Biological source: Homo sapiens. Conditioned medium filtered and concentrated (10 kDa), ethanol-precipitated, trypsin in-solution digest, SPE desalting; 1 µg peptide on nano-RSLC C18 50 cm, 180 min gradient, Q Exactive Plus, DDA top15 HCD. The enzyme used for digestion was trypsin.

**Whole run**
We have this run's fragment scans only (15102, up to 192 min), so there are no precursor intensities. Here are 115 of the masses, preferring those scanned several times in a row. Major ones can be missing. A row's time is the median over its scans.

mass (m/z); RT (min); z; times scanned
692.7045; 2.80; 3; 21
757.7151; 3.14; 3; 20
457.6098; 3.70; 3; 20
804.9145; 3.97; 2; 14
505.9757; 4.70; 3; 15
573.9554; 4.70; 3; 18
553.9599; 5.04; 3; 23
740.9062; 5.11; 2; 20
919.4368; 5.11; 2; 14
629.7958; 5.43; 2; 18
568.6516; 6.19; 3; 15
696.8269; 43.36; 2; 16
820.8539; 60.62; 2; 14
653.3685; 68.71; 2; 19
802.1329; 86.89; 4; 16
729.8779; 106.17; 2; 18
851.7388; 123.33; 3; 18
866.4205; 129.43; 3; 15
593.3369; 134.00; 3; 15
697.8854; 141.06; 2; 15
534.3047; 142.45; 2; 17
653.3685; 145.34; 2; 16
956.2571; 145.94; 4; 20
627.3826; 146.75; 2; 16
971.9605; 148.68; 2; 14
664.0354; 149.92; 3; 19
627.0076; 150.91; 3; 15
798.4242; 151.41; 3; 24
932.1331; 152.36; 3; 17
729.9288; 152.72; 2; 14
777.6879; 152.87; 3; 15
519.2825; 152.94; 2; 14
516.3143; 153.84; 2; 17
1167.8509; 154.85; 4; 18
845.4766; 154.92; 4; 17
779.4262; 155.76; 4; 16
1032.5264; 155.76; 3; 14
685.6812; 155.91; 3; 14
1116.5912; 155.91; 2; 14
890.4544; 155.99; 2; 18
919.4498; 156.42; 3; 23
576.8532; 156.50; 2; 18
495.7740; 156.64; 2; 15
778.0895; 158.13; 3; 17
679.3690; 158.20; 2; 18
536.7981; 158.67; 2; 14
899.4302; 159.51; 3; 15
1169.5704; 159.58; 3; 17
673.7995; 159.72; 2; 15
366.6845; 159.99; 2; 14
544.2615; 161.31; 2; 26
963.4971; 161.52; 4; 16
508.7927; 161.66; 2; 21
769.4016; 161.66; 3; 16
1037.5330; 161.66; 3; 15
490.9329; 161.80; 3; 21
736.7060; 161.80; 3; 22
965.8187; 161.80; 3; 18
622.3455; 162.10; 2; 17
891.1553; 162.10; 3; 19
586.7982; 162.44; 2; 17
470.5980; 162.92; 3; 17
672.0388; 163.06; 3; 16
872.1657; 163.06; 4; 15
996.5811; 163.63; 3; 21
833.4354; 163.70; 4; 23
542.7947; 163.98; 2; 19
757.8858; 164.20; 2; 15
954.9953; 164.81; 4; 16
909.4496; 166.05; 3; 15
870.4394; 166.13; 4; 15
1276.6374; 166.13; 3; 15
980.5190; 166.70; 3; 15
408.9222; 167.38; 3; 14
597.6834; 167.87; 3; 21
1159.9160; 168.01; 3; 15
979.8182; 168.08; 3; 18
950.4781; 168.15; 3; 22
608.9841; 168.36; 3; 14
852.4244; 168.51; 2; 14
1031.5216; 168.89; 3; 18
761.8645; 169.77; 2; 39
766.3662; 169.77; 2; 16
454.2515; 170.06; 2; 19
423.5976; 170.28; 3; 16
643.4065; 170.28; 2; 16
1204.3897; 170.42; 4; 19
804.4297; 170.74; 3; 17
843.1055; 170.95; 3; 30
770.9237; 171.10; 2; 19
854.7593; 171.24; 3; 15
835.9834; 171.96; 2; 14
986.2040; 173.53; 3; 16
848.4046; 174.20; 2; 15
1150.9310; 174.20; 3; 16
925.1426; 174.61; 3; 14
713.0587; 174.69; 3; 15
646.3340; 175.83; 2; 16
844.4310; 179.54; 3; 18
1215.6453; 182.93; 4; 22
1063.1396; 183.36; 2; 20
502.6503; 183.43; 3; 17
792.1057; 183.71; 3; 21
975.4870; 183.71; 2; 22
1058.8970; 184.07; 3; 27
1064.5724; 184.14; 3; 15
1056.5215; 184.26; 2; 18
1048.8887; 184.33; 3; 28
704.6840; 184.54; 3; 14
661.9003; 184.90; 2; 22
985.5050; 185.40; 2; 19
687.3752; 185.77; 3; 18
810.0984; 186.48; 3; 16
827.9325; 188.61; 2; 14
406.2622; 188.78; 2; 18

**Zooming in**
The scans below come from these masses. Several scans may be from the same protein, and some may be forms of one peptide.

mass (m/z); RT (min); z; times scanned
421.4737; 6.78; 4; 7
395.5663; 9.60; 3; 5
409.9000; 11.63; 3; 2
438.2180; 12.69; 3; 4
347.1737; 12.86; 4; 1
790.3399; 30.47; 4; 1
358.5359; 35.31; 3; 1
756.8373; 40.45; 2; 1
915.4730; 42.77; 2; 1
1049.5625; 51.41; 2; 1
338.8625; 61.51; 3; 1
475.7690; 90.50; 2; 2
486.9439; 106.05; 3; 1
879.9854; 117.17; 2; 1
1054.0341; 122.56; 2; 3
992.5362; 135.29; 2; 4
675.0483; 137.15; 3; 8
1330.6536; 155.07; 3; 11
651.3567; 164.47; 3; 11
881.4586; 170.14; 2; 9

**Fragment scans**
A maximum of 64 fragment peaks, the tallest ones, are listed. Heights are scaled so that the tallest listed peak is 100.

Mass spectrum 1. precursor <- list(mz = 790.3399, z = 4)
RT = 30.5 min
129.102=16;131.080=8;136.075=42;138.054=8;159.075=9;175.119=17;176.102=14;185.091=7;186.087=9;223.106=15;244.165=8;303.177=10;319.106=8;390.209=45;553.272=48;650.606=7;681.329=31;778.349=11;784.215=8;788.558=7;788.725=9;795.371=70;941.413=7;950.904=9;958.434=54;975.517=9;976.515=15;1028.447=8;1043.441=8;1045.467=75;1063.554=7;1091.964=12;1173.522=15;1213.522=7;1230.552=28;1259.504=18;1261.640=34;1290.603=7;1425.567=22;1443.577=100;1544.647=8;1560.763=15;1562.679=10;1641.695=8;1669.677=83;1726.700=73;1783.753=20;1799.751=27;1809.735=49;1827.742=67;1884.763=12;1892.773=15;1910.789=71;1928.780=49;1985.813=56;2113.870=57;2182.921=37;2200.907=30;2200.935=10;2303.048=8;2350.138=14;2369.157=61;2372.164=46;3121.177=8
Candidate: [Carbamidomethyl]-C[Carbamidomethyl]DNC[Carbamidomethyl]RRPGGEPSPEGTTGQSYNQYSQR
Estimated confidence: 70%
Other contenders: none of these (prob. 30%)
Protein: Fibronectin (FN1, P02751), if the peptide is right
Peak identities:
1443.577 → b12
1669.677 → b14
1045.467 → y8
1726.700 → b15
1910.789 → b17-H2O
795.371 → y6
1827.742 → b16
2113.870 → b19
1985.813 → b18
958.434 → y7
1928.780 → b17
1809.735 → b16-H2O
553.272 → y4
390.209 → y3
136.075 → imm Y
681.329 → y5
2200.907 → b20
1230.552 → y10
1799.751 → a16
1425.567 → b12-H2O
1259.504 → b10
175.119 → y1
1173.522 → y9
778.349 → y6-NH3
303.177 → y2
186.087 → internal GQ
159.075 → internal GT
1028.447 → y8-NH3
131.080 → internal GT-CO
1213.522 → y10-NH3
941.413 → y7-NH3
185.091 → internal PS

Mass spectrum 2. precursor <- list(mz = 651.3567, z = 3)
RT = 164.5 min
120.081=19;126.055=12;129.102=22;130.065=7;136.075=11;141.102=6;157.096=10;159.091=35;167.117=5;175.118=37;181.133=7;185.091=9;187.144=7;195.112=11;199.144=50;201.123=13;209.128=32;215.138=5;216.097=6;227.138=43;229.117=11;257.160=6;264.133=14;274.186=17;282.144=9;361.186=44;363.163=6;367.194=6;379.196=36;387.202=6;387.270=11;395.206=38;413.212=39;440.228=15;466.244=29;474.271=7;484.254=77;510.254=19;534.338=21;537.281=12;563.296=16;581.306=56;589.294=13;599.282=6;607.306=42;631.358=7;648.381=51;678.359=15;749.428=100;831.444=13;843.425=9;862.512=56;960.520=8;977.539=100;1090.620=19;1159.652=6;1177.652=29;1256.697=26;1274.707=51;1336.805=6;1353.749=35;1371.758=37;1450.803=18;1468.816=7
Candidate: [Delta:H(2)C(2)]-VTWAPPPSIDLTNFLVR
Estimated confidence: 90%
Protein: Fibronectin (FN1, P02751)
Peak identities:
977.539 → y8
749.428 → y6
484.254 → b4
862.512 → y7
581.306 → b5
1274.707 → y11
648.381 → y5
199.144 → a2
227.138 → b2
607.306 → internal PPPSID
395.206 → b3-H2O
1371.758 → y12
175.118 → y1
379.196 → internal PPPS
1353.749 → y12-H2O
159.091 → imm W
209.128 → b2-H2O
466.244 → b4-H2O
1177.652 → y10
1256.697 → y11-H2O
534.338 → y4
1090.620 → y9
120.081 → imm F
510.254 → internal PPSID
1450.803 → y13-H2O
274.186 → y2
563.296 → b5-H2O
678.359 → b6
264.133 → internal PPS-H2O
201.123 → internal SI
229.117 → internal ID
195.112 → internal PP
387.270 → y3
157.096 → internal PS-CO
282.144 → internal PPS
185.091 → internal PS
960.520 → y8-NH3
631.358 → y5-NH3
187.144 → internal LT-CO
474.271 → internal NFLV
1468.816 → y13
363.163 → internal TNF
1159.652 → y10-H2O
216.097 → internal TN
257.160 → y2-NH3
215.138 → internal LT
167.117 → internal PP-CO

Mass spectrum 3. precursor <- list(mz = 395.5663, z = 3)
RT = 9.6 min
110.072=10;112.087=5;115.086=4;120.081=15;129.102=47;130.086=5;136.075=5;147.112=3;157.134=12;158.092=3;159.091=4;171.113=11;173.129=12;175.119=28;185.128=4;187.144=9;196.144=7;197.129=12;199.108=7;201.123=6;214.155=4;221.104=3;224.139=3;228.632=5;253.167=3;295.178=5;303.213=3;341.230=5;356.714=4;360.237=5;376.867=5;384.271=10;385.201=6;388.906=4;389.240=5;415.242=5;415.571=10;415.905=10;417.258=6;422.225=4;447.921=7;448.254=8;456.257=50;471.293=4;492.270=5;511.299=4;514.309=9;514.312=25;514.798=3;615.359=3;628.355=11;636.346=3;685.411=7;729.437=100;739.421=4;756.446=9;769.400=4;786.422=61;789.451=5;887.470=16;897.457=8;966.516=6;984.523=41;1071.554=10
Candidate: ALRDPTVTRR
Estimated confidence: 90%
Protein: Laminin subunit alpha-5 (LAMA5, O15230)
Peak identities:
729.437 → y6
456.257 → b4
175.119 → y1
157.134 → a2
514.309 → y4-NH3
492.270 → y8-NH3^2
341.230 → b3
415.242 → y3-NH3
112.087 → imm R-NH3
228.632 → b4^2
185.128 → b2
636.346 → b6-H2O
158.092 → y1-NH3
615.359 → y5-NH3

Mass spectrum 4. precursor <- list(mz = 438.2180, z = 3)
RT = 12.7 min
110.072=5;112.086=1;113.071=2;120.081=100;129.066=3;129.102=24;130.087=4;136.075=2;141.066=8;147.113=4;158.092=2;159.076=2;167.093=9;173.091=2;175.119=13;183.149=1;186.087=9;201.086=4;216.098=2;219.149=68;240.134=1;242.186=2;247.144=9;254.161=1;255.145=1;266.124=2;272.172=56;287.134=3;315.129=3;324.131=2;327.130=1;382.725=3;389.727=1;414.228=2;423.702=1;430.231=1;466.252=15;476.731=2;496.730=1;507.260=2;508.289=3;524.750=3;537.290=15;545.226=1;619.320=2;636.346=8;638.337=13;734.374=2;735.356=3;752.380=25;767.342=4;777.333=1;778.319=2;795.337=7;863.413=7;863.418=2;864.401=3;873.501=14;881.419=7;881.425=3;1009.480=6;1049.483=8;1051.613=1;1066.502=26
Candidate: FVGGAENTAH[Carbamidomethyl]PR
Estimated confidence: 90%
Protein: Insulin-like growth factor-binding protein 5 (IGFBP5, P24593)
Peak identities:
120.081 → imm F
219.149 → a2
272.172 → y2
1066.502 → y10
752.380 → y6
537.290 → y4
466.252 → y3
638.337 → y5
175.119 → y1
186.087 → internal GGA
247.144 → b2
1049.483 → y10-NH3
863.413 → y7-H2O
1009.480 → y9
110.072 → imm H
201.086 → internal AE
881.425 → y7
735.356 → y6-NH3
864.401 → y7-NH3
287.134 → internal NTA
129.066 → internal GA
315.129 → internal AEN
524.750 → y10-H2O^2
476.731 → y8^2
216.098 → internal NT
158.092 → y1-NH3
266.124 → internal AH[Carbamidomethyl]
734.374 → y6-H2O
173.091 → internal TA
112.086 → imm R-NH3
255.145 → y2-NH3
496.730 → y9-NH3^2
254.161 → y2-H2O

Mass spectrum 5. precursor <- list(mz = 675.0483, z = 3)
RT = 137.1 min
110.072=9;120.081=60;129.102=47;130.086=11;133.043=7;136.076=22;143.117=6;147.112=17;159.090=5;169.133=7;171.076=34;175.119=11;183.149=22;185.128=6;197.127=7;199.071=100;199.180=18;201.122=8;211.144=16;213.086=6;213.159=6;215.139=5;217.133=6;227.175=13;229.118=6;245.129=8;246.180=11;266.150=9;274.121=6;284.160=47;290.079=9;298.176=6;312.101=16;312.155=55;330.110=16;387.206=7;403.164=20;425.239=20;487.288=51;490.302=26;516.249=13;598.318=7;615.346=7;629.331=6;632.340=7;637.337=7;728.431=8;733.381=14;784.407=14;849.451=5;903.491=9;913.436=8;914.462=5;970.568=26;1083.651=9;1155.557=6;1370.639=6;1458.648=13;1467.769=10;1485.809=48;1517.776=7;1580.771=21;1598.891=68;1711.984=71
Candidate: [Delta:H(2)C(2)]-DGIILC[Carbamidomethyl]ELINKLQPGSVK
Estimated confidence: 85%
Other contenders: none of these (prob. 15%)
Protein: Calponin-3 (CNN3, Q15417)
Peak identities:
199.071 → b2
1711.984 → y15
1598.891 → y14
312.155 → b3
487.288 → y5
1485.809 → y13
284.160 → a3
129.102 → y1-H2O
171.076 → a2
970.568 → y9
425.239 → b4
403.164 → internal LC[Carbamidomethyl]E
199.180 → internal II-CO
147.112 → y1
516.249 → internal ILC[Carbamidomethyl]E
227.175 → internal II
130.086 → y1-NH3
246.180 → y2
290.079 → internal C[Carbamidomethyl]E
1083.651 → y10
728.431 → y7
615.346 → y6
133.043 → imm C(cam)
598.318 → y6-NH3
387.206 → internal ILC[Carbamidomethyl]
274.121 → internal LC[Carbamidomethyl]

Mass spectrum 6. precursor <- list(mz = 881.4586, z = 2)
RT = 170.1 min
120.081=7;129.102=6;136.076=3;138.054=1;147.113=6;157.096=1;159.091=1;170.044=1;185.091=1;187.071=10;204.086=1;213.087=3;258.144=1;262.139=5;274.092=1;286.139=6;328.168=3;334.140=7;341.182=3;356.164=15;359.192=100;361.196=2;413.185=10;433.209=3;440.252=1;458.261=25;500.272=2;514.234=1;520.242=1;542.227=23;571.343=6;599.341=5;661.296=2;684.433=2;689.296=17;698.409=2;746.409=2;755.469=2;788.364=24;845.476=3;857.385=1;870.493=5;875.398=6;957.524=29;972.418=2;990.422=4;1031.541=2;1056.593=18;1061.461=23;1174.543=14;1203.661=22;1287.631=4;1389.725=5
Candidate: C[Carbamidomethyl]LVGEFVSDALLVPDK
Estimated confidence: 99%
Protein: Amyloid-beta precursor protein (APP, P05067)
Peak identities:
359.192 → y3
957.524 → y9
458.261 → y4
1203.661 → y11
1056.593 → y10
187.071 → internal GE
120.081 → imm F
334.140 → internal GEF
286.139 → internal VGE
129.102 → y1-H2O
147.113 → y1
571.343 → y5
262.139 → y2
870.493 → y8
1389.725 → y13
213.087 → internal PD
433.209 → internal VGEF
341.182 → y3-H2O
684.433 → y6
755.469 → y7
157.096 → internal VG
185.091 → internal PD-CO
440.252 → y4-H2O

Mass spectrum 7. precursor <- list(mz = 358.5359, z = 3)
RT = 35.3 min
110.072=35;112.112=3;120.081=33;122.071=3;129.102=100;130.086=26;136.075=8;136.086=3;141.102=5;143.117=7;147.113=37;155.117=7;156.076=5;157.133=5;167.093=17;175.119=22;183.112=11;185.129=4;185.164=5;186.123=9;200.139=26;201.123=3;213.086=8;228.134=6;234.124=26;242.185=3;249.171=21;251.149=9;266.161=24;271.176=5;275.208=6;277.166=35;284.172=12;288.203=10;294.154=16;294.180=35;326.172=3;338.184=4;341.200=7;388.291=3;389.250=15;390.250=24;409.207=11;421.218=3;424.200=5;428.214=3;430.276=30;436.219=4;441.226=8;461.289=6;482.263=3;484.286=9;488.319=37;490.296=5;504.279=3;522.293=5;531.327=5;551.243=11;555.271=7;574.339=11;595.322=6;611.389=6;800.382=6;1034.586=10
Candidate: H[Carbamidomethyl]VFNMLKK
Estimated confidence: 45%
Other contenders: [Carbamidomethyl]-HVFNMLKK (prob. 25%); none of these (prob. 30%)
The site of the modification is ambiguous.
Protein: Amyloid-beta precursor protein (APP, P05067), if the peptide is right
Peak identities under the best match:
129.102 → y1-H2O
147.113 → y1
110.072 → imm H
120.081 → imm F
130.086 → y1-NH3
266.161 → a2
167.093 → a1
294.154 → b2
441.226 → b3
555.271 → b4
275.208 → y2
388.291 → y3

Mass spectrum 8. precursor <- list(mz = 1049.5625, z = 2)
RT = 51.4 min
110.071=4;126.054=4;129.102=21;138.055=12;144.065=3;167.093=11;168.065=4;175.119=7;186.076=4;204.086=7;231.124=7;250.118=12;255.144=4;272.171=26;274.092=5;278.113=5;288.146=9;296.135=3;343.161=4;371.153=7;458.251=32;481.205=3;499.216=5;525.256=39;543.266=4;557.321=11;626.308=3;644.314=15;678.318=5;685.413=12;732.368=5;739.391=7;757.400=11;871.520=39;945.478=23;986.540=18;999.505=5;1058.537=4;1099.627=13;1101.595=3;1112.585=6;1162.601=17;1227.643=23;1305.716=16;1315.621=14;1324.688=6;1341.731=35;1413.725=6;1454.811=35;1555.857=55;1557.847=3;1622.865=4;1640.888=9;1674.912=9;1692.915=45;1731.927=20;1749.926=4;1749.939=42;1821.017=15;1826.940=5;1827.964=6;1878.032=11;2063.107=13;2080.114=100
Candidate: [Carbamidomethyl]-GYKHTLNQIDSVKVWPR
Estimated confidence: 45%
Other contenders: GYKH[Carbamidomethyl]TLNQIDSVKVWPR (prob. 15%); GYK[Carbamidomethyl]HTLNQIDSVKVWPR (prob. 5%); none of these (prob. 35%)
The site of the modification is ambiguous.
Protein: Alpha-2-HS-glycoprotein (AHSG, P12763, Bos taurus), a common contaminant, if the peptide is right
Peak identities under the best match:
1555.857 → y13
1692.915 → y14
871.520 → y7
525.256 → b4-H2O
1341.731 → y11
1454.811 → y12
458.251 → y3
272.171 → y2
986.540 → y8
1821.017 → y15
644.314 → b5
1099.627 → y9
685.413 → y5
250.118 → a2
757.400 → b6
557.321 → y4
1674.912 → y14-H2O
1640.888 → b14
739.391 → b6-H2O
175.119 → y1
1112.585 → b9
1324.688 → y11-NH3
1413.725 → b12
278.113 → b2
999.505 → b8
1826.940 → b15
255.144 → y2-NH3
110.071 → imm H
1622.865 → b14-H2O
543.266 → b4
626.308 → b5-H2O

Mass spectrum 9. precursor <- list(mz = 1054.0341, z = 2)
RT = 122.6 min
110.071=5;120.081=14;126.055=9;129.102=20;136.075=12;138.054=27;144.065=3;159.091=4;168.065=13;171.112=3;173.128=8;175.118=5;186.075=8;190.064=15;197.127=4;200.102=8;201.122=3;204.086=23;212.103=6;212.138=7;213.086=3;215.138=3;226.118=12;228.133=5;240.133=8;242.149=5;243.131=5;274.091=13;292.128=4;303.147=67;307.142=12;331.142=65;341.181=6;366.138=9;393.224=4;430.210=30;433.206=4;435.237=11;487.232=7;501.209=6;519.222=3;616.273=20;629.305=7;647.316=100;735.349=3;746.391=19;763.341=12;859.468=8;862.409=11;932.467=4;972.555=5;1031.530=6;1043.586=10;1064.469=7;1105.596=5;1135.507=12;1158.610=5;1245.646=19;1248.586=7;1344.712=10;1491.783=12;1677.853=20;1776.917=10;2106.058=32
Candidate: [Carbamidomethyl]-C[Carbamidomethyl]LVGEFVSDALLVPDKC[Carbamidomethyl]K
Estimated confidence: 75%
Other contenders: none of these (prob. 25%)
Protein: Amyloid-beta precursor protein (APP, P05067), if the peptide is right
Peak identities:
647.316 → y5
303.147 → a2
331.142 → b2
430.210 → b3
129.102 → y1-H2O
616.273 → b5
1677.853 → y15
1245.646 → y11
190.064 → a1
120.081 → imm F
1135.507 → b10
763.341 → b6
307.142 → y2
1491.783 → y13
435.237 → y3
862.409 → b7
1776.917 → y16
1344.712 → y12
1043.586 → y9
859.468 → y7
1248.586 → b11
487.232 → b4
629.305 → y5-H2O
1064.469 → b9
341.181 → internal PDK
501.209 → internal PDKC[Carbamidomethyl]
1158.610 → y10
972.555 → y8
197.127 → internal VP
433.206 → internal VGEF
213.086 → internal PD
735.349 → a6

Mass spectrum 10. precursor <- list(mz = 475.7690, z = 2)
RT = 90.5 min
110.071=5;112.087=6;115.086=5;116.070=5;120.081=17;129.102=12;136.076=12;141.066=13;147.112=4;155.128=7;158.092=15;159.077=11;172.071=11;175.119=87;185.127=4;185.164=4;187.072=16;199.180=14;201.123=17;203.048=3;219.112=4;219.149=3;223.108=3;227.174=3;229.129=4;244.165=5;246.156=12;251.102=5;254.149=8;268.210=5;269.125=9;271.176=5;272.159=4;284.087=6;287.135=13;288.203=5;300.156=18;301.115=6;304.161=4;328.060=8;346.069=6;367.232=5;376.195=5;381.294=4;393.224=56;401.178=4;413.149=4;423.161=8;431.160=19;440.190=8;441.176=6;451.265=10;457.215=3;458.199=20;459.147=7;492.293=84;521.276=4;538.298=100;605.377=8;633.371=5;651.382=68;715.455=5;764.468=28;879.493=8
Candidate: ADLLSYLR
Estimated confidence: 99%
Protein: Interleukin-11 (IL11, P20809)
Peak identities:
538.298 → y4
175.119 → y1
651.382 → y5
764.468 → y6
300.156 → b3
201.123 → internal LS
187.072 → b2
158.092 → y1-NH3
199.180 → internal LL-CO
136.076 → imm Y
159.077 → a2
451.265 → y3
879.493 → y7
112.087 → imm R-NH3
251.102 → internal SY
271.176 → y2-NH3
288.203 → y2
633.371 → y5-H2O
272.159 → a3
521.276 → y4-NH3
227.174 → internal LL
223.108 → internal SY-CO

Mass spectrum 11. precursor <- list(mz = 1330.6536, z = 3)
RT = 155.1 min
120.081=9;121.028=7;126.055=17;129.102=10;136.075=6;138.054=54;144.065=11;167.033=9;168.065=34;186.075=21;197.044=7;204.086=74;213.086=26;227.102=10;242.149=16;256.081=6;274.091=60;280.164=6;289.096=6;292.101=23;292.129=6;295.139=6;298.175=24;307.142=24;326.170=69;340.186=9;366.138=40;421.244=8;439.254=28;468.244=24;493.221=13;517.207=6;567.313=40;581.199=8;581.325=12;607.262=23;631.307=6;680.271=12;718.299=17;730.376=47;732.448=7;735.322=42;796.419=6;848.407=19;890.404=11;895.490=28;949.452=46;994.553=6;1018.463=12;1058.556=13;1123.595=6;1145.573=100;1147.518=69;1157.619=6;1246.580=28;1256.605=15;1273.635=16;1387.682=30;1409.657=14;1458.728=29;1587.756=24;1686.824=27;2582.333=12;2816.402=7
Candidate: [Delta:H(2)C(2)]-EGILQYC[Carbamidomethyl]QEVYPELQITNVVEANQPVTIQNWC[Carbamidomethyl]K
Estimated confidence: 90%
Protein: Amyloid-beta precursor protein (APP, P05067)
Peak identities:
1145.573 → y9
1147.518 → b9
326.170 → b3
730.376 → b6
949.452 → y7
735.322 → y5
567.313 → b5
1387.682 → y11
1458.728 → y12
1246.580 → b10
439.254 → b4
1686.824 → y14
213.086 → b2
468.244 → internal PELQ
1587.756 → y13
298.175 → a3
307.142 → y2
607.262 → y4
848.407 → y6
718.299 → y5-NH3
242.149 → internal LQ
1273.635 → y10
1256.605 → y10-NH3
493.221 → y3
581.325 → internal PELQI
1018.463 → b8
890.404 → b7
227.102 → internal PE
129.102 → y1-H2O
340.186 → internal PEL
421.244 → b4-H2O
581.199 → internal YC[Carbamidomethyl]QE
292.129 → internal QY
136.075 → imm Y
517.207 → internal C[Carbamidomethyl]QEV
289.096 → internal C[Carbamidomethyl]Q

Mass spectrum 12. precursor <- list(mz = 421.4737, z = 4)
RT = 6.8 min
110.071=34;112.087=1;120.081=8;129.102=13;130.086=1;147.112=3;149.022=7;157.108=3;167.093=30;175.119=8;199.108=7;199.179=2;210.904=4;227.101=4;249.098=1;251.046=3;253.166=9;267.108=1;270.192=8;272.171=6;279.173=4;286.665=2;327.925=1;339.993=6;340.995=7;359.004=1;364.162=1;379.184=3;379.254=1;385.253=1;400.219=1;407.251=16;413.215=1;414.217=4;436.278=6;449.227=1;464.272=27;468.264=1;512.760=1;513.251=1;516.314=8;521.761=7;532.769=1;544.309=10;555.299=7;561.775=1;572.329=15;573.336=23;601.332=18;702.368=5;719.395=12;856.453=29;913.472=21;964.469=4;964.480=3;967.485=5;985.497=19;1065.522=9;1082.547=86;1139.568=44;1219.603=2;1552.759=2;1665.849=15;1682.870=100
Candidate: IRH[Carbamidomethyl]HPEHFSGRPR
Estimated confidence: 50%
Other contenders: IRHH[Carbamidomethyl]PEHFSGRPR (prob. 15%); [Carbamidomethyl]-IRHHPEHFSGRPR (prob. 5%); none of these (prob. 30%)
The site of the modification is ambiguous.
Protein: Fibronectin (FN1, P02751), if the peptide is right
Peak identities under the best match:
1682.870 → p
1082.547 → y9
110.071 → imm H
856.453 → y7
464.272 → b3
573.336 → a4
985.497 → y8
601.332 → b4
572.329 → y5
719.395 → y6
253.166 → b2-NH3
1065.522 → y9-NH3
120.081 → imm F
175.119 → y1
270.192 → b2
199.108 → internal PE-CO
555.299 → y5-NH3
436.278 → a3
272.171 → y2
702.368 → y6-NH3
967.485 → y8-H2O
414.217 → b6^2
227.101 → internal PE
964.480 → b7
157.108 → y1-H2O
286.665 → y5^2
1552.759 → y12-NH3
1219.603 → y10
112.087 → imm R-NH3
249.098 → internal EH-H2O
364.162 → internal HPE
468.264 → y4-NH3
532.769 → y9-H2O^2
267.108 → internal EH

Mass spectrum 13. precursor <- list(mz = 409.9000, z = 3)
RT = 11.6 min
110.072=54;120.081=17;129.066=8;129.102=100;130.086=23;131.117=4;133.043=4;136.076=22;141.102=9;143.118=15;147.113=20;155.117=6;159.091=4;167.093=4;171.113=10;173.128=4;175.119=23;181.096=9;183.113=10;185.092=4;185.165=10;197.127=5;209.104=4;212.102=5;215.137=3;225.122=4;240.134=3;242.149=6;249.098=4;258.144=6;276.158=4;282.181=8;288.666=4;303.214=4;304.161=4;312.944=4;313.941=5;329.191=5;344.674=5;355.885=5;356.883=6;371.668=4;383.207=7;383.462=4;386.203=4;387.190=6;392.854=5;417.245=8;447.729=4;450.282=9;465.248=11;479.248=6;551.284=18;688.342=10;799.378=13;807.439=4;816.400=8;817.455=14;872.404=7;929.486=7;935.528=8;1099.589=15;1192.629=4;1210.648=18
Candidate: KAVIQHFQEK
Estimated confidence: 99%
Protein: Amyloid-beta precursor protein (APP, P05067)
Peak identities:
129.102 → y1-H2O
110.072 → imm H
130.086 → y1-NH3
147.113 → y1
551.284 → y4
120.081 → imm F
1099.589 → y9
143.118 → internal AV-CO
799.378 → y6-NH3
465.248 → y7^2
688.342 → y5
171.113 → internal AV
183.113 → b2-NH3
141.102 → b3-H2O^2
816.400 → y6
282.181 → b3-NH3
929.486 → y7
258.144 → y2-H2O
242.149 → internal IQ
387.190 → y3-NH3
344.674 → y5^2
386.203 → y3-H2O
276.158 → y2

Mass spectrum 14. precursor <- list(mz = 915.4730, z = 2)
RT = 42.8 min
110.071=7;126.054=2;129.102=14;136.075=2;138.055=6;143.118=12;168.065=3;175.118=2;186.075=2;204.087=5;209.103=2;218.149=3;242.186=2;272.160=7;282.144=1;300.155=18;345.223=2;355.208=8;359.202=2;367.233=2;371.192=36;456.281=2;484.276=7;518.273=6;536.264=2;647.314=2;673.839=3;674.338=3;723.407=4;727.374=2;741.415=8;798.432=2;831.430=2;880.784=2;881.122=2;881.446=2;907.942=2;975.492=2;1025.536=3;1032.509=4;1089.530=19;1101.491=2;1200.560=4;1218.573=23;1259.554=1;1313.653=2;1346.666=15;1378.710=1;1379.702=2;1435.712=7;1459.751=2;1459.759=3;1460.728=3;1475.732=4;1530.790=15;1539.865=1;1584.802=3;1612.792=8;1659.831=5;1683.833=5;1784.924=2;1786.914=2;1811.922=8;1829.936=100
Candidate: [Carbamidomethyl]-LEALKEGGGSLAEYHAK
Estimated confidence: 85%
Other contenders: none of these (prob. 15%)
Protein: Apolipoprotein A-I (APOA1, P15497, Bos taurus), a common contaminant
Peak identities:
1829.936 → p
371.192 → b3
1218.573 → y12
1089.530 → y11
300.155 → b2
1530.790 → y15
1346.666 → y13
129.102 → y1-H2O
143.118 → a1
355.208 → y3
741.415 → b6
1612.792 → b15
110.071 → imm H
272.160 → a2
484.276 → b4
518.273 → y4
1659.831 → y16
1683.833 → b16
1475.732 → b14
1032.509 → y10
723.407 → b6-H2O
1200.560 → y12-H2O
1584.802 → a15
674.338 → y13^2 iso1
218.149 → y2
673.839 → y13^2
647.314 → y5
242.186 → internal LK
209.103 → internal HA
1459.751 → y14
456.281 → a4
975.492 → y9
831.430 → y7
136.075 → imm Y
798.432 → b7
536.264 → y11-H2O^2
282.144 → b2-H2O

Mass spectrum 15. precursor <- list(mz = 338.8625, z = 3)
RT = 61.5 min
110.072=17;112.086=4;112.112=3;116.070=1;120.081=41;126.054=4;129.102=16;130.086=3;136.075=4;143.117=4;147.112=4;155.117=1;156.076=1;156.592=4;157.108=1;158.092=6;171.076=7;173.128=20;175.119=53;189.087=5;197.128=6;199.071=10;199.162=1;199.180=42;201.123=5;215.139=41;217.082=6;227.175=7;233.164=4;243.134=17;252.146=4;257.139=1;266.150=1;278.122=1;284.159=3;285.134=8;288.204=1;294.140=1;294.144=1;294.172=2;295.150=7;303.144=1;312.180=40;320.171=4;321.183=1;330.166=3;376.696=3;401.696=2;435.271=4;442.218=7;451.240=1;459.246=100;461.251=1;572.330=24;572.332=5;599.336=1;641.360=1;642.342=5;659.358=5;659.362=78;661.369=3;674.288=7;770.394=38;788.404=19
Candidate: LLESIFHR
Estimated confidence: 99%
Protein: Ubiquitin-conjugating enzyme E2 Q1 (UBE2Q1, Q7Z7E8)
Peak identities:
459.246 → y3
659.362 → y5
175.119 → y1
199.180 → a2
215.139 → internal LE-CO
120.081 → imm F
312.180 → y2
770.394 → y6-H2O
572.330 → y4
173.128 → internal SI-CO
788.404 → y6
110.072 → imm H
243.134 → internal LE
199.071 → internal ES-H2O
285.134 → internal FH
442.218 → y3-NH3
295.150 → y2-NH3
227.175 → b2
217.082 → internal ES
158.092 → y1-NH3
189.087 → internal ES-CO
201.123 → internal SI
112.086 → imm R-NH3
156.592 → y2^2
330.166 → internal LES
157.108 → y1-H2O
321.183 → y5-H2O^2
257.139 → internal FH-CO

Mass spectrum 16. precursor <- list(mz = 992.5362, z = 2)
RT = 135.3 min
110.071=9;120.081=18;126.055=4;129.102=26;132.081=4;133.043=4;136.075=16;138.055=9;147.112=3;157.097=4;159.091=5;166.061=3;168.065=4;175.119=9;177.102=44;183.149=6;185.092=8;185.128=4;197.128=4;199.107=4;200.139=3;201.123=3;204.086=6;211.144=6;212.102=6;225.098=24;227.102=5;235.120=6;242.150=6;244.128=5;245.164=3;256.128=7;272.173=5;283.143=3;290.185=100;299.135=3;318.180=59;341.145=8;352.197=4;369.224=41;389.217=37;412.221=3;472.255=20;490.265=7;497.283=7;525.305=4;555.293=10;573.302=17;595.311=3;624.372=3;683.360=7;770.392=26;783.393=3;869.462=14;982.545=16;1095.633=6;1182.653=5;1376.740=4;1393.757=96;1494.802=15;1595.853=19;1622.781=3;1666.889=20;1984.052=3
Candidate: [Carbamidomethyl]-FLATTPNSLLVSWQPPR
Estimated confidence: 75%
Other contenders: none of these (prob. 25%)
Protein: Fibronectin (FN1, P02751), if the peptide is right
Peak identities:
290.185 → a2
1393.757 → y12
318.180 → b2
177.102 → a1
369.224 → y3
389.217 → b3
770.392 → y6
1666.889 → y15
472.255 → b4-H2O
1595.853 → y14
120.081 → imm F
573.302 → b5-H2O
982.545 → y8
1494.802 → y13
869.462 → y7
175.119 → y1
490.265 → b4
683.360 → y5
497.283 → y4
1095.633 → y9
212.102 → internal PN
159.091 → imm W
272.173 → y2
1182.653 → y10
185.128 → internal LA
525.305 → internal PNSLL
352.197 → y3-NH3
199.107 → internal TP
1376.740 → y12-NH3
624.372 → internal PNSLLV
1984.052 → p
299.135 → internal PNS
201.123 → internal SL
412.221 → internal PNSL

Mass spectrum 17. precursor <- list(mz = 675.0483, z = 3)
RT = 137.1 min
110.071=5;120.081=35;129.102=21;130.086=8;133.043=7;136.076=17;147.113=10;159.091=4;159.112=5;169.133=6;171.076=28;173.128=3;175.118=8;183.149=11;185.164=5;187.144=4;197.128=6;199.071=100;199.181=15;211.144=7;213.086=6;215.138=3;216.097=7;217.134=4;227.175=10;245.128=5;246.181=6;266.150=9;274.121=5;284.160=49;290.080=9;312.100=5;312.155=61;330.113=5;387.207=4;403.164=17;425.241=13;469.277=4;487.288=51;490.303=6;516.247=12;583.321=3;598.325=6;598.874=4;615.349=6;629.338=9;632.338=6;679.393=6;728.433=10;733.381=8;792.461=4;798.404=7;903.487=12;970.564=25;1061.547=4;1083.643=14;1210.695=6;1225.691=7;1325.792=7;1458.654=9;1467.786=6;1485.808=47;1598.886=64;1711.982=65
Same precursor as scan 5 and at about the same time. The peaks in common include scan 5's y5, y6, y7, y9, y10, y13, y14 and y15.
Candidate: [Delta:H(2)C(2)]-DGIILC[Carbamidomethyl]ELINKLQPGSVK
Estimated confidence: 85%
Other contenders: none of these (prob. 15%)
Protein: Calponin-3 (CNN3, Q15417)
Peak identities:
199.071 → b2
1711.982 → y15
1598.886 → y14
312.155 → b3
487.288 → y5
284.160 → a3
1485.808 → y13
171.076 → a2
970.564 → y9
129.102 → y1-H2O
403.164 → internal LC[Carbamidomethyl]E
199.181 → internal II-CO
1083.643 → y10
425.241 → b4
516.247 → internal ILC[Carbamidomethyl]E
227.175 → internal II
147.113 → y1
728.433 → y7
290.080 → internal C[Carbamidomethyl]E
130.086 → y1-NH3
133.043 → imm C(cam)
1325.792 → y12
1467.786 → y13-H2O
598.325 → y6-NH3
615.349 → y6
246.181 → y2
274.121 → internal LC[Carbamidomethyl]
469.277 → y5-H2O
598.874 → y11^2
387.207 → internal ILC[Carbamidomethyl]

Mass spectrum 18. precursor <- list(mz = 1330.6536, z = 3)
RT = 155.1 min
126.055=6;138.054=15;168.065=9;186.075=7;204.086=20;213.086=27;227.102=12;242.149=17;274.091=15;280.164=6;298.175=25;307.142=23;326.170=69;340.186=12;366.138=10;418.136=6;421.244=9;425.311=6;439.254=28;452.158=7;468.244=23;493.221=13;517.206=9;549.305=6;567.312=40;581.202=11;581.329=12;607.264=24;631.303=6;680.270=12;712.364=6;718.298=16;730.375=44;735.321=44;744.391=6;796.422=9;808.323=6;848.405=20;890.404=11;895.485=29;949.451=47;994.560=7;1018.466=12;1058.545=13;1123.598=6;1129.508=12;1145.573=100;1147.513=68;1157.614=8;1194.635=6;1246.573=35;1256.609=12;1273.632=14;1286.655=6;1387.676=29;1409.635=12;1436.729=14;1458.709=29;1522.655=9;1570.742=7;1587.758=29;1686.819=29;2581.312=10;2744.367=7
The same precursor as scan 11 and at about the same time. The peaks in common include scan 11's y6, y7, y9, y10, y11, y12, y13 and y14.
Candidate: [Delta:H(2)C(2)]-EGILQYC[Carbamidomethyl]QEVYPELQITNVVEANQPVTIQNWC[Carbamidomethyl]K
Estimated confidence: 90%
Protein: Amyloid-beta precursor protein (APP, P05067)
Peak identities:
1145.573 → y9
326.170 → b3
1147.513 → b9
949.451 → y7
730.375 → b6
735.321 → y5
567.312 → b5
1246.573 → b10
1458.709 → y12
1686.819 → y14
1387.676 → y11
1587.758 → y13
439.254 → b4
213.086 → b2
298.175 → a3
607.264 → y4
468.244 → internal PELQ
307.142 → y2
848.405 → y6
242.149 → internal LQ
718.298 → y5-NH3
1273.632 → y10
493.221 → y3
340.186 → internal PEL
1409.635 → b11
1256.609 → y10-NH3
227.102 → internal PE
581.329 → internal PELQI
1018.466 → b8
581.202 → internal YC[Carbamidomethyl]QE
890.404 → b7
2581.312 → y22
421.244 → b4-H2O
517.206 → internal C[Carbamidomethyl]QEV
2744.367 → y23
452.158 → internal QYC[Carbamidomethyl]
712.364 → b6-H2O
549.305 → b5-H2O
418.136 → internal C[Carbamidomethyl]QE

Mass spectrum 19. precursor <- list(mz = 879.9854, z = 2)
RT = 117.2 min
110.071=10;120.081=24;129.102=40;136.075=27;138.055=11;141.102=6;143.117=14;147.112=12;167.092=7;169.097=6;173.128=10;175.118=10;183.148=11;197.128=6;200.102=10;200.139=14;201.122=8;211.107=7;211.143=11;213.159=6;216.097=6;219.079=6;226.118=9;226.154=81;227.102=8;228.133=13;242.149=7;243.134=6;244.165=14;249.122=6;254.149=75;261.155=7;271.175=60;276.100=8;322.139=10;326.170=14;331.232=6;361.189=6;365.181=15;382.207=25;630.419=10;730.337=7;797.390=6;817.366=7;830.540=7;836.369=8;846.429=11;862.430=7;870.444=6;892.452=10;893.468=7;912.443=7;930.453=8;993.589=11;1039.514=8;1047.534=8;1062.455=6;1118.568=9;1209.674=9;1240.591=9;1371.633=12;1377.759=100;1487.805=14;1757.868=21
Candidate: [Delta:H(2)C(2)]-NLQPASEYTVSLVAIK
Estimated confidence: 80%
Other contenders: none of these (prob. 20%)
Protein: Fibronectin (FN1, P02751), if the peptide is right
Peak identities:
1377.759 → y13
226.154 → a2
254.149 → b2
129.102 → y1-H2O
136.075 → imm Y
382.207 → b3
365.181 → b3-NH3
1487.805 → y14-H2O
147.112 → y1
993.589 → y9
630.419 → y6
173.128 → internal TV-CO
226.118 → internal QP
1209.674 → y11
201.122 → internal TV
242.149 → internal LQ
830.540 → y8
169.097 → internal PA
331.232 → y3
213.159 → internal LV
141.102 → internal PA-CO

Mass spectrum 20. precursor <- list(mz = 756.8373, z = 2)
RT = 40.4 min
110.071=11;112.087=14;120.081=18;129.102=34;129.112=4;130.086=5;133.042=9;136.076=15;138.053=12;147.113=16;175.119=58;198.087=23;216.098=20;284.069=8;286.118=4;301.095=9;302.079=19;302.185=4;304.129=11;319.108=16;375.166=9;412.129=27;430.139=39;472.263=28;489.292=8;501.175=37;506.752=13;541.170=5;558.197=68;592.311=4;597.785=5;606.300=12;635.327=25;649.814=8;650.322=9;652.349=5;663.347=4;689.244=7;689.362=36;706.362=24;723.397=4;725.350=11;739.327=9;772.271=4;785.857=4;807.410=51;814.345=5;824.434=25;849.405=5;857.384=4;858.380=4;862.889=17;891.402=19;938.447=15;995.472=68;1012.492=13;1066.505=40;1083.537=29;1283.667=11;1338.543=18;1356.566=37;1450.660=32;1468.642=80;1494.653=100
Candidate: C[Pyro-carbamidomethyl]ASQAGMTAYGTRR
Estimated confidence: 75%
Other contenders: none of these (prob. 25%)
Protein: Calponin-3 (CNN3, Q15417), if the peptide is right
Peak identities:
995.472 → y9-NH3
558.197 → b6
175.119 → y1
807.410 → y7-NH3
1066.505 → y10-NH3
430.139 → b4
501.175 → b5
1083.537 → y10
472.263 → y4-NH3
412.129 → b4-H2O
824.434 → y7
635.327 → y5-NH3
706.362 → y6-NH3
198.087 → internal SQ-H2O
216.098 → internal SQ
302.079 → b3
1338.543 → b13
938.447 → y8-NH3
136.076 → imm Y
112.087 → imm R-NH3
506.752 → y9^2
1012.492 → y9
606.300 → y11^2
650.322 → y12^2 iso1
649.814 → y12^2
284.069 → b3-H2O
489.292 → y4
689.244 → b7
597.785 → y11-NH3^2
541.170 → b6-NH3
652.349 → y5
129.112 → imm R
772.271 → b8-H2O
723.397 → y6

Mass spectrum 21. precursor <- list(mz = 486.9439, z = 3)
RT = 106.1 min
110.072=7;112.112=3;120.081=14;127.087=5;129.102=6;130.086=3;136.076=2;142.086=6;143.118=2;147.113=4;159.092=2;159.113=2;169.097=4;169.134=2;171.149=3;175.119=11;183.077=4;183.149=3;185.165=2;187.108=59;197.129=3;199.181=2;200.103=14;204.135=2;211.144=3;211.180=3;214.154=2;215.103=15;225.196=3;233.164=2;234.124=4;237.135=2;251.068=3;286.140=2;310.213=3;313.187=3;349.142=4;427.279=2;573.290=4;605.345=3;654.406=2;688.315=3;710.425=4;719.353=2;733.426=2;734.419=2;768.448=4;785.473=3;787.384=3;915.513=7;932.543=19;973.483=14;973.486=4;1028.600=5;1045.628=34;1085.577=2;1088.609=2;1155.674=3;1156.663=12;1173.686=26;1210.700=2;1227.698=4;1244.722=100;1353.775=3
Candidate: DVAQIFNNILRR
Estimated confidence: 99%
Protein: Calcium-binding protein 39 (CAB39, Q9Y376)
Peak identities:
1244.722 → y10
187.108 → a2
1045.628 → y8
1173.686 → y9
932.543 → y7
215.103 → b2
200.103 → internal AQ
120.081 → imm F
1156.663 → y9-NH3
175.119 → y1
915.513 → y7-NH3
1028.600 → y8-NH3
768.448 → y6-NH3
1227.698 → y10-NH3
313.187 → internal AQI
785.473 → y6
286.140 → b3
654.406 → y5-NH3
427.279 → y3-NH3

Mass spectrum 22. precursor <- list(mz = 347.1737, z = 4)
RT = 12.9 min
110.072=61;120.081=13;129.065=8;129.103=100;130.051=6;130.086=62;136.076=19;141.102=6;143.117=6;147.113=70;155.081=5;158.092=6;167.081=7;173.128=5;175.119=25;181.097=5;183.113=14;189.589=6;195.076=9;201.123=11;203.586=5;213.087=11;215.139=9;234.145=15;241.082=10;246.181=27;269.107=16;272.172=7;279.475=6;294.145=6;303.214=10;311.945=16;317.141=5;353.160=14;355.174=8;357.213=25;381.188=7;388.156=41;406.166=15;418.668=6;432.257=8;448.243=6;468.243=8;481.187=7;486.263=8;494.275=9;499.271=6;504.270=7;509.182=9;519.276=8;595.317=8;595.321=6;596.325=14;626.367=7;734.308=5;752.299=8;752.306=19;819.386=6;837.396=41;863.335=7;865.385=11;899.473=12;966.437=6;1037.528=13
Candidate: QEMHKDLEEVK
Estimated confidence: 90%
Protein: Apolipoprotein A-I (APOA1, P15497, Bos taurus), a common contaminant
Peak identities:
129.103 → y1-H2O
147.113 → y1
130.086 → y1-NH3
110.072 → imm H
246.181 → y2
357.213 → y3-H2O
752.306 → b6-NH3
865.385 → b7-NH3
241.082 → b2-NH3
494.275 → internal HKDL
509.182 → b4-NH3
486.263 → y4-H2O
381.188 → internal HKD
504.270 → y4
499.271 → y8^2

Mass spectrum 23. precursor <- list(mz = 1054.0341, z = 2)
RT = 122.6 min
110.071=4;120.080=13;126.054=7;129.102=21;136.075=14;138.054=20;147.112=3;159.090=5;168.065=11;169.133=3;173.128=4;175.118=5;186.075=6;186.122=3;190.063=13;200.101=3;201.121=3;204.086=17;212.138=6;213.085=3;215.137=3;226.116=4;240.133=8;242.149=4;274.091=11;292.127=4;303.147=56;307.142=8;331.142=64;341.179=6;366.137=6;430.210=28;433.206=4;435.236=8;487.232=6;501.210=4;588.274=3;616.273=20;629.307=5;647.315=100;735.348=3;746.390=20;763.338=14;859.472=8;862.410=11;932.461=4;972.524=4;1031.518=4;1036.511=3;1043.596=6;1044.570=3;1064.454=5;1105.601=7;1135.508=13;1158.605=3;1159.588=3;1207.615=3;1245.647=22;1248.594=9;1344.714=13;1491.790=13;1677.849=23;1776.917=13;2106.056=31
Candidate: [Carbamidomethyl]-C[Carbamidomethyl]LVGEFVSDALLVPDKC[Carbamidomethyl]K
Estimated confidence: 75%
Other contenders: none of these (prob. 25%)
Protein: Amyloid-beta precursor protein (APP, P05067), if the peptide is right
Peak identities:
647.315 → y5
331.142 → b2
303.147 → a2
430.210 → b3
1677.849 → y15
1245.647 → y11
129.102 → y1-H2O
616.273 → b5
746.390 → y6
763.338 → b6
1491.790 → y13
120.080 → imm F
1135.508 → b10
190.063 → a1
1344.714 → y12
1776.917 → y16
862.410 → b7
1248.594 → b11
435.236 → y3
859.472 → y7
307.142 → y2
487.232 → b4
341.179 → internal PDK
1043.596 → y9
629.307 → y5-H2O
501.210 → internal PDKC[Carbamidomethyl]
433.206 → internal VGEF
735.348 → a6
147.112 → y1
1158.605 → y10
213.085 → internal PD

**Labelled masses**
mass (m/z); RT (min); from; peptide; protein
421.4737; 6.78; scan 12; IRH[Carbamidomethyl]HPEHFSGRPR (uncertain); FN1, if the peptide is right
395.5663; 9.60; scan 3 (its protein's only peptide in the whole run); ALRDPTVTRR; LAMA5 (rests on one peptide)
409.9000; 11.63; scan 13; KAVIQHFQEK; APP
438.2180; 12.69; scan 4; FVGGAENTAH[Carbamidomethyl]PR; IGFBP5
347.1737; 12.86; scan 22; QEMHKDLEEVK; APOA1 of Bos taurus, a contaminant
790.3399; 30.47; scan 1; [Carbamidomethyl]-C[Carbamidomethyl]DNC[Carbamidomethyl]RRPGGEPSPEGTTGQSYNQYSQR (uncertain); FN1, if the peptide is right
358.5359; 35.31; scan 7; H[Carbamidomethyl]VFNMLKK (only a guess); APP, if the peptide is right
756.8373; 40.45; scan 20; C[Pyro-carbamidomethyl]ASQAGMTAYGTRR (uncertain); CNN3, if the peptide is right
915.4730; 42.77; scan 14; [Carbamidomethyl]-LEALKEGGGSLAEYHAK; APOA1 of Bos taurus, a contaminant
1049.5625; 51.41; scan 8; [Carbamidomethyl]-GYKHTLNQIDSVKVWPR (only a guess); AHSG of Bos taurus, a contaminant, if the peptide is right
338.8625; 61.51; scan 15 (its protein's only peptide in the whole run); LLESIFHR; UBE2Q1 (rests on one peptide)
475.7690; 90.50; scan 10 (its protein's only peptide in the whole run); ADLLSYLR; IL11 (rests on one peptide)
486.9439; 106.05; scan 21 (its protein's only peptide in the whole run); DVAQIFNNILRR; CAB39 (rests on one peptide)
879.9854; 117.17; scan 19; [Delta:H(2)C(2)]-NLQPASEYTVSLVAIK (uncertain); FN1, if the peptide is right
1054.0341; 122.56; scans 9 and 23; [Carbamidomethyl]-C[Carbamidomethyl]LVGEFVSDALLVPDKC[Carbamidomethyl]K (uncertain); APP, if the peptide is right
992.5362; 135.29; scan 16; [Carbamidomethyl]-FLATTPNSLLVSWQPPR (uncertain); FN1, if the peptide is right
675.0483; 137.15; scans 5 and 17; [Delta:H(2)C(2)]-DGIILC[Carbamidomethyl]ELINKLQPGSVK; CNN3
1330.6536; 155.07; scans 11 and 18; [Delta:H(2)C(2)]-EGILQYC[Carbamidomethyl]QEVYPELQITNVVEANQPVTIQNWC[Carbamidomethyl]K; APP
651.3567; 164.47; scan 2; [Delta:H(2)C(2)]-VTWAPPPSIDLTNFLVR; FN1
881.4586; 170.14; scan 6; C[Carbamidomethyl]LVGEFVSDALLVPDK; APP

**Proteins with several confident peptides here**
- Scans 6, 11, 13 and 18: 3 peptides of Amyloid-beta precursor protein (APP, P05067). These scans cover residues 67-99, 117-132 and 429-438 of its 770 residues. Scans 7, 9 and 23 may belong here too.
- Scans 14 and 22: 2 peptides of Apolipoprotein A-I (APOA1, P15497, Bos taurus), a common contaminant. These scans cover residues 107-117 and 201-217 of its 265 residues.